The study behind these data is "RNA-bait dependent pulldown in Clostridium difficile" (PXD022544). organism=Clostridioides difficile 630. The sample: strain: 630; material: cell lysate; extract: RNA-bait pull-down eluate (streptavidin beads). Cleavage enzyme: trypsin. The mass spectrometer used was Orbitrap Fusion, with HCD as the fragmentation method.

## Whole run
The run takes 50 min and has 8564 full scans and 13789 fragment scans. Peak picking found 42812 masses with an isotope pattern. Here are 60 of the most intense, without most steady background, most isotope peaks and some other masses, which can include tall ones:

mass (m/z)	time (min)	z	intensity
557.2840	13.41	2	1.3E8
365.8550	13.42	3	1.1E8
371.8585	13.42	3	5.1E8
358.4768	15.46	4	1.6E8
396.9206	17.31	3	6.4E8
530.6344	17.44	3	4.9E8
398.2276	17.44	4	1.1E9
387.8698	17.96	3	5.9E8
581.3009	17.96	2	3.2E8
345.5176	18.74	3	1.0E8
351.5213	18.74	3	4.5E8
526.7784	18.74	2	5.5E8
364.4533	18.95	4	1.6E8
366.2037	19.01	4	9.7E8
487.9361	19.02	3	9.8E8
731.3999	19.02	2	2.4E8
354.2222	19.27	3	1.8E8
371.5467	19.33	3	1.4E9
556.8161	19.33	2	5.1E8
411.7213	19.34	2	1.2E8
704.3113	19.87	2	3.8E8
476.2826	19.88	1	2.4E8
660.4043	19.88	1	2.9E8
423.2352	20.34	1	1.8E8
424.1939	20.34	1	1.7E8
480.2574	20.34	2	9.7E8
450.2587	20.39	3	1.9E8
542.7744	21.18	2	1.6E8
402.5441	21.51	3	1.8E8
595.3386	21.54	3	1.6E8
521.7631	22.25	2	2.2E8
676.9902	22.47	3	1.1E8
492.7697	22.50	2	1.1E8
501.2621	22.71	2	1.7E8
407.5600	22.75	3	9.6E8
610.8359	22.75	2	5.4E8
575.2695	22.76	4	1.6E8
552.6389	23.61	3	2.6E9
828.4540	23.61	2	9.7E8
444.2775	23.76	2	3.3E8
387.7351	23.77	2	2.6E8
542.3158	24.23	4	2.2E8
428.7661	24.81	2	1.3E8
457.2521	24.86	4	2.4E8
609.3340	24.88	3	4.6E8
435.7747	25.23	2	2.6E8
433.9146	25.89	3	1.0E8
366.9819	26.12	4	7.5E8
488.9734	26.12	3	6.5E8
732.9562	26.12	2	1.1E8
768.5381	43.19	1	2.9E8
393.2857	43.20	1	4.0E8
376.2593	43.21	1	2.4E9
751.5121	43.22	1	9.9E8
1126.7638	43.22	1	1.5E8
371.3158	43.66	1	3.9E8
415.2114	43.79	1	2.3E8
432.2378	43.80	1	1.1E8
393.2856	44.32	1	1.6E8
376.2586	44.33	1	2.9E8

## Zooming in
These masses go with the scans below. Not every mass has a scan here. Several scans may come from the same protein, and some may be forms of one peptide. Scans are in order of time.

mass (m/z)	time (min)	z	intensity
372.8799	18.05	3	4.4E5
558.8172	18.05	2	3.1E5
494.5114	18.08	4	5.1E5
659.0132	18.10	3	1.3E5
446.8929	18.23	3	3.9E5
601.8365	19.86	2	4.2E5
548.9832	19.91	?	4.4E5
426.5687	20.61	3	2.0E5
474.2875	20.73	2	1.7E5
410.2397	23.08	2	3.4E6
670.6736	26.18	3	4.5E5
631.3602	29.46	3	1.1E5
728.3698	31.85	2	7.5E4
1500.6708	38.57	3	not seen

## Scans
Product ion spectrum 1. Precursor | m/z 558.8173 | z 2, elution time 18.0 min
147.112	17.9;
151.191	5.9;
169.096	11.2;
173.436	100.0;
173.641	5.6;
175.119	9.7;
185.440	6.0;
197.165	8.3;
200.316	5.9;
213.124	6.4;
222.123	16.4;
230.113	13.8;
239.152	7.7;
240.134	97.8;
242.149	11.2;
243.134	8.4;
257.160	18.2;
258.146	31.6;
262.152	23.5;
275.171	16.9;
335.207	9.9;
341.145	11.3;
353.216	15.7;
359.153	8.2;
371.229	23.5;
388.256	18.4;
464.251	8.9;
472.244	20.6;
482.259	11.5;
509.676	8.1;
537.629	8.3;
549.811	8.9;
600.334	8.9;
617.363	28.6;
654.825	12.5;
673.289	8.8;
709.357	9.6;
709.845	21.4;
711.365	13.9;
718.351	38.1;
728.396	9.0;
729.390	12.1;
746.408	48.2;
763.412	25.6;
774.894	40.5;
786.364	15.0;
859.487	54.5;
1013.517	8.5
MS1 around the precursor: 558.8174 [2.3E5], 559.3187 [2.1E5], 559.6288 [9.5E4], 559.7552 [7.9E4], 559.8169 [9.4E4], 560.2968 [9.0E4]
Top hit: EKIETQIQK 99%
Marked peaks: b2-H2O+ (240.134) | y7+ (859.487) | y6+ (746.408) | b2+ (258.146) | y5+ (617.363) | b3+ (371.229) | int IETQ (472.244) | y3+ (388.256) | y2-H2O+ (257.160) | y1+ (147.112) | y2+ (275.171) | b3-H2O+ (353.216) | b6-H2O+ (711.365) | int TQ (230.113) | b4-H2O+ (482.259) | int QI (242.149) | y6-H2O+ (728.396) | precursor-H2O++ (549.811) | y5-NH3+ (600.334) | int IE (243.134)

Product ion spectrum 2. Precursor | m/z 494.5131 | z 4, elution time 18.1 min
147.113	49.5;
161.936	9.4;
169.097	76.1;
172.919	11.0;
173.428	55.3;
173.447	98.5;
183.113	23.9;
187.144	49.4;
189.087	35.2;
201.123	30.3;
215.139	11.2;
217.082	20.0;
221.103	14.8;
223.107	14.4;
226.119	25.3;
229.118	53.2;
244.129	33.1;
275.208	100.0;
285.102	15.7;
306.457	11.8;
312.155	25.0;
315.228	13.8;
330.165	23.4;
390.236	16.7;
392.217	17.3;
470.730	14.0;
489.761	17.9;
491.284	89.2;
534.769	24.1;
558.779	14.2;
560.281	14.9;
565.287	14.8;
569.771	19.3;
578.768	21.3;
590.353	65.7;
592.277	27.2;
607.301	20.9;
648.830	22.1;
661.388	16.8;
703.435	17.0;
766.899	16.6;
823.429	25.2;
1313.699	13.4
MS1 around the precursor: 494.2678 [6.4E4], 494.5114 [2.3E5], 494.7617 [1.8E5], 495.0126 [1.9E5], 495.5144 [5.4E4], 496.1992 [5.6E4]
Top hit: IDTLNKNHYNTAVTDKK 99%
Marked peaks: y2+ (275.208) | y4+ (491.284) | y5+ (590.353) | b2+ (229.118) | y1+ (147.113) | int TL-CO (187.144) | int DT-CO (189.087) | int DK (244.129) | a2+ (201.123) | y14++ (823.429) | b3-H2O+ (312.155) | b3+ (330.165) | b10++ (607.301) | int DT (217.082) | y6+ (661.388) | y3+ (390.236) | y13++ (766.899) | int TL (215.139)

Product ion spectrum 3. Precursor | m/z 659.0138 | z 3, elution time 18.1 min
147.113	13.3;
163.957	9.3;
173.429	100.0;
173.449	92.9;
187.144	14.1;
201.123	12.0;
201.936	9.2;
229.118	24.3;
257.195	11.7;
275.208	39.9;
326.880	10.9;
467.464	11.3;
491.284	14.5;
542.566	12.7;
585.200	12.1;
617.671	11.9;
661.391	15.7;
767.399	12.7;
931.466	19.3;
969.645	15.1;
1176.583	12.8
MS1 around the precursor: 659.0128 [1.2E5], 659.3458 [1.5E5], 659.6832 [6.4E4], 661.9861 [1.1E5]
Same neutral mass as scan 2, at another charge and at about the same time. Shared peaks include scan 2's b2+, y1+, y2+, y4+ and y6+.
Top hit: IDTLNKNHYNTAVTDKK 90%
Marked peaks: y2+ (275.208) | b2+ (229.118) | y16++ (931.466) | y6+ (661.391) | y4+ (491.284) | y1+ (147.113) | y10+ (1176.583) | a2+ (201.123) | y2-H2O+ (257.195)

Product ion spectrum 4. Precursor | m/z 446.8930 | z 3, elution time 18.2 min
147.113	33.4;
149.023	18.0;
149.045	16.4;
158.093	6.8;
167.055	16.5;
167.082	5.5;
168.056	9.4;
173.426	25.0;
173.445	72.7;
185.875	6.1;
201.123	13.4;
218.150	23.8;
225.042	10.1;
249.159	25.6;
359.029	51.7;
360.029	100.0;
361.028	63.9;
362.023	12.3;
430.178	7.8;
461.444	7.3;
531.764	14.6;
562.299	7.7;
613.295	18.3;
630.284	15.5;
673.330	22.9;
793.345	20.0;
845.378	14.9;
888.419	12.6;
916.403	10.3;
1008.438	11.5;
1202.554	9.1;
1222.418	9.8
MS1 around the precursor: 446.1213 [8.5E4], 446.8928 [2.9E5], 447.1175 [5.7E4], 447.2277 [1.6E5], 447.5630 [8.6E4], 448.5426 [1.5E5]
Top hit: unknown

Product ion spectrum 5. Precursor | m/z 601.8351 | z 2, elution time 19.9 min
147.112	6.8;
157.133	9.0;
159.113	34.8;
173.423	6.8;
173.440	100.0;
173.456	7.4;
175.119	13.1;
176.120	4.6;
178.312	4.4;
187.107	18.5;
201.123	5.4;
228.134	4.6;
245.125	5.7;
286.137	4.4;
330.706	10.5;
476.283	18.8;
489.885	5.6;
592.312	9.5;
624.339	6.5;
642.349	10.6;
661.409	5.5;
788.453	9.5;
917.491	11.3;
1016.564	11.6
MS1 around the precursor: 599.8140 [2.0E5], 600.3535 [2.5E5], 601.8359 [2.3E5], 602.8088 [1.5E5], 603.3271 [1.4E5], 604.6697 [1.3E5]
Top hit: SVVEGDKIVEK 90%
Marked peaks: a2+ (159.113) | b2+ (187.107) | y9+ (1016.564) | y8+ (917.491) | y7+ (788.453) | y1+ (147.112) | int VEG (286.137)

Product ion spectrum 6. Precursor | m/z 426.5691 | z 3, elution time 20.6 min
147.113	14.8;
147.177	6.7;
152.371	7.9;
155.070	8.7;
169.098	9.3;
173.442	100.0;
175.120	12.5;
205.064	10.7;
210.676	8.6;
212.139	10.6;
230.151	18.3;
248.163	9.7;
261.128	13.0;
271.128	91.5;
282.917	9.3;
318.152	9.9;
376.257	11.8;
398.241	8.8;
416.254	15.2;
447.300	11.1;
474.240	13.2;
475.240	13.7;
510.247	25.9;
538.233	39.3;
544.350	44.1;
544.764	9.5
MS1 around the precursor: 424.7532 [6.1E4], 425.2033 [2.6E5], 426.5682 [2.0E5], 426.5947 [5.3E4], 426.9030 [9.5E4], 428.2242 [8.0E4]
Top hit: IM(+15.99)GYGPVPATKK 99%
Marked peaks: y5+ (544.350) | b5+ (538.233) | y1+ (147.113) | b5-CH4SO+ (474.240) | b2+ (261.128) | y3+ (376.257) | y4+ (447.300) | b3+ (318.152) | int PATK (398.241)

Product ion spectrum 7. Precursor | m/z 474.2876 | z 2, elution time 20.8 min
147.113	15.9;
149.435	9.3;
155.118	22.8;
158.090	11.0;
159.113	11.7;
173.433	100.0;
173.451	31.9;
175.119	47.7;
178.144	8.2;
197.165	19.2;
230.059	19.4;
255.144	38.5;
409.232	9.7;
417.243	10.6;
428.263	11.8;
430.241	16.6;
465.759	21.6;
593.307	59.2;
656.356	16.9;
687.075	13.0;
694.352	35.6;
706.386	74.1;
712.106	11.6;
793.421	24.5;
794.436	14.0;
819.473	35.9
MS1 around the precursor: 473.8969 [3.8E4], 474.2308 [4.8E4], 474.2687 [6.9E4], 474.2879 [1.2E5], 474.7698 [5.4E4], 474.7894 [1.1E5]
Top hit: KLIYSAPR 99%
Marked peaks: y6+ (706.386) | y5+ (593.307) | y1+ (175.119) | y2-NH3+ (255.144) | y7+ (819.473) | y4+ (430.241) | y1-NH3+ (158.090)

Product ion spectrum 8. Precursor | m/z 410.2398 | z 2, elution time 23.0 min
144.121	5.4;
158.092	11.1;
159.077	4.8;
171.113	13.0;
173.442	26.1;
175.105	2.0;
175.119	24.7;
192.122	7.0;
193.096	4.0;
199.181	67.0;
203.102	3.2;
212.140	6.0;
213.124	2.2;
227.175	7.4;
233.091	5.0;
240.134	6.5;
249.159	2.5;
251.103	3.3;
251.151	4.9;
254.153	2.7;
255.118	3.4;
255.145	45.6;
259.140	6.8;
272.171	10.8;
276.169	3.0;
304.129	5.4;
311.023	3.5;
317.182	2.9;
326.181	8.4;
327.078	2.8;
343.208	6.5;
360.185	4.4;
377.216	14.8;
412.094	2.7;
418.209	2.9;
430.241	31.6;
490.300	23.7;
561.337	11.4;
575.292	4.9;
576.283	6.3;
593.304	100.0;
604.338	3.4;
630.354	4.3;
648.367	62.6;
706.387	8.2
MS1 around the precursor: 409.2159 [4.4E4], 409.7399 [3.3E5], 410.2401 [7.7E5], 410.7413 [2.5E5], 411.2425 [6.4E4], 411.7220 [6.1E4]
Compared with scan 7, the neutral mass is about 128.10 Da lighter. Recurring here: scan 7's y1+, y4+, y5+ and y6+.
Top hit: LIYSAPR 99%
Marked peaks: y5+ (593.304) | a2+ (199.181) | y2-NH3+ (255.145) | y4+ (430.241) | y1+ (175.119) | y1-NH3+ (158.092) | y2+ (272.171) | y3-NH3+ (326.181) | y6+ (706.387) | b2+ (227.175) | y3+ (343.208) | y5-NH3+ (576.283) | int YS-H2O (233.091) | y5-H2O+ (575.292) | int SA (159.077) | int YS (251.103)

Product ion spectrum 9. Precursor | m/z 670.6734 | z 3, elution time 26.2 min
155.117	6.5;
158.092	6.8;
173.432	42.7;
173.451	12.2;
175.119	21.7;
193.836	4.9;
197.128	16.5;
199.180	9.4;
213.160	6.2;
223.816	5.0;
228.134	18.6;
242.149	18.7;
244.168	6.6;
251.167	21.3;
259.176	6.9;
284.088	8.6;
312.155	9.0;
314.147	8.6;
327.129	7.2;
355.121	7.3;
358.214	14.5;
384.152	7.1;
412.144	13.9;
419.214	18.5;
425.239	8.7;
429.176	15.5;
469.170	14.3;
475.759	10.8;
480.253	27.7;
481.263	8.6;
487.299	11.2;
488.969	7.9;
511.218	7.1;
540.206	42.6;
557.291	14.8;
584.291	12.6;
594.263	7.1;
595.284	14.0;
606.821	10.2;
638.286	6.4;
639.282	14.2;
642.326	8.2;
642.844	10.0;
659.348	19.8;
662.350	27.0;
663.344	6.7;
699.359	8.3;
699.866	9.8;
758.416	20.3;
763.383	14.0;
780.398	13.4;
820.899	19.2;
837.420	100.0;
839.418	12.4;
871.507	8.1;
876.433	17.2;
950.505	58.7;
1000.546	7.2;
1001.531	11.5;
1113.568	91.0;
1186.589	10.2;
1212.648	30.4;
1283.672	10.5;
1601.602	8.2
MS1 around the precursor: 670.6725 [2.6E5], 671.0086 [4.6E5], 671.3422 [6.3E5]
Top hit: AAVQN(+0.98)GANAVYLGGKDFSAR 90%
Marked peaks: y8+ (837.420) | y10+ (1113.568) | y9+ (950.505) | y11+ (1212.648) | y4+ (480.253) | y1+ (175.119) | y16++ (820.899) | b3+ (242.149) | int VQ (228.134) | y8++ (419.214) | y17-NH3++ (876.433) | y10++ (557.291) | y5+ (595.284) | y15++ (763.383) | y7+ (780.398) | b17++ (839.418) | y9++ (475.759) | y12+ (1283.672) | y11++ (606.821) | y13++ M+1 (699.866) | int GANA (314.147) | y13++ (699.359) | y1-NH3+ (158.092)

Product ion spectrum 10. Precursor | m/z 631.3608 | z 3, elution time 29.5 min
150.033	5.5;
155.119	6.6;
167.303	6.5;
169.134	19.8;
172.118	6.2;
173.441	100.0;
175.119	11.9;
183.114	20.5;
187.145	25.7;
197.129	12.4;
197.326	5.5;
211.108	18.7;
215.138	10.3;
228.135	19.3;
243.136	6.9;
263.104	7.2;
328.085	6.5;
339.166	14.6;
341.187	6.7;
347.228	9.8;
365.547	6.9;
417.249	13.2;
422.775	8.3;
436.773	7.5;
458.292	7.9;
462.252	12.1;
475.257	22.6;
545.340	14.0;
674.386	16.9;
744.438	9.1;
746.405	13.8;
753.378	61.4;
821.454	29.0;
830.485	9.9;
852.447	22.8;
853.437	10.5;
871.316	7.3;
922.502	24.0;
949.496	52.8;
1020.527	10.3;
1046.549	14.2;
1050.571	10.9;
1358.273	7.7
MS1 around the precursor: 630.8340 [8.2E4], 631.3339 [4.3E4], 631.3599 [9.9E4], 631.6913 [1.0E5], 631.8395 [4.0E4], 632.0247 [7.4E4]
Top hit: M(+15.99)KKIELLAPVGSFDSLK 80%
Marked peaks: y7+ (753.378) | y9+ (949.496) | y8+ (852.447) | y9++ (475.257) | y4+ (462.252) | y10+ (1020.527) | y3+ (347.228) | b7++ (436.773)

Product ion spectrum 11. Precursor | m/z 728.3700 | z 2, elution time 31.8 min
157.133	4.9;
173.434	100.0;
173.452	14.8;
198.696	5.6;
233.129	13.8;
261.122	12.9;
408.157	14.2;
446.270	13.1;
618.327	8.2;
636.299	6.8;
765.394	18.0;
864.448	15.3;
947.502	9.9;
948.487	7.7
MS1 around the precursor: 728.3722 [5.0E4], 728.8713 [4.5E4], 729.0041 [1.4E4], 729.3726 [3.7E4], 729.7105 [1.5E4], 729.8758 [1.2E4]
Top hit: IAPYM(+15.99)VFGDGTLR 90%
Marked peaks: y7+ (765.394) | y8+ (864.448) | int PYM(+15.99) (408.157) | y4+ (446.270) | y6+ (618.327) | y11++ (636.299) | a2+ (157.133)

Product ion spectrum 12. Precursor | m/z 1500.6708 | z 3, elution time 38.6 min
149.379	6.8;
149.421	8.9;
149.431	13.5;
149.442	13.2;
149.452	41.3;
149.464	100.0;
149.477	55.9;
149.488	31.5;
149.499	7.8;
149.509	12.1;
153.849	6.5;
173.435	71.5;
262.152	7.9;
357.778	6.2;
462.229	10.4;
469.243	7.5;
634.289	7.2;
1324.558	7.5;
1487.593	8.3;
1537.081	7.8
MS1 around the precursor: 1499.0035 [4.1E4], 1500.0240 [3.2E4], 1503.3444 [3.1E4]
Top hit: no confident match

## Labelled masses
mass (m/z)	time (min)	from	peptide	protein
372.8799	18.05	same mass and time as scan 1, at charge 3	EKIETQIQK	Peptidase, U32 family (Q189P9)
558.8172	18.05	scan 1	EKIETQIQK	Peptidase, U32 family (Q189P9)
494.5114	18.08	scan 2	IDTLNKNHYNTAVTDKK	Peptidase, U32 family (Q189P9)
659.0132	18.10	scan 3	IDTLNKNHYNTAVTDKK	Peptidase, U32 family (Q189P9)
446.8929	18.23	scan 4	unknown	-
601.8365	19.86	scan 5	SVVEGDKIVEK	Peptidase, U32 family (Q189P9)
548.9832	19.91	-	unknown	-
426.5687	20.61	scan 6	IM(+15.99)GYGPVPATKK	thlA
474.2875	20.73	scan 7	KLIYSAPR	Peptidase, U32 family (Q189P9)
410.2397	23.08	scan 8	LIYSAPR	Peptidase, U32 family (Q189P9)
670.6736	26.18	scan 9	AAVQN(+0.98)GANAVYLGGKDFSAR	Peptidase, U32 family (Q189P9)
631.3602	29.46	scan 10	M(+15.99)KKIELLAPVGSFDSLK (uncertain)	Peptidase, U32 family (Q189P9), if the peptide is right
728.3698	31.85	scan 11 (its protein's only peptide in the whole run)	IAPYM(+15.99)VFGDGTLR	recQ (rests on one peptide)
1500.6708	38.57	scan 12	unknown	-

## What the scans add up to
- Scans 1, 2, 3, 5, 7, 8 and 9: 6 peptides of Peptidase, U32 family (CD630_07030, Q189P9). These scans cover residues 18-37, 435-445, 454-462 and 619-642 of its 866 residues. Scan 10 may belong here too.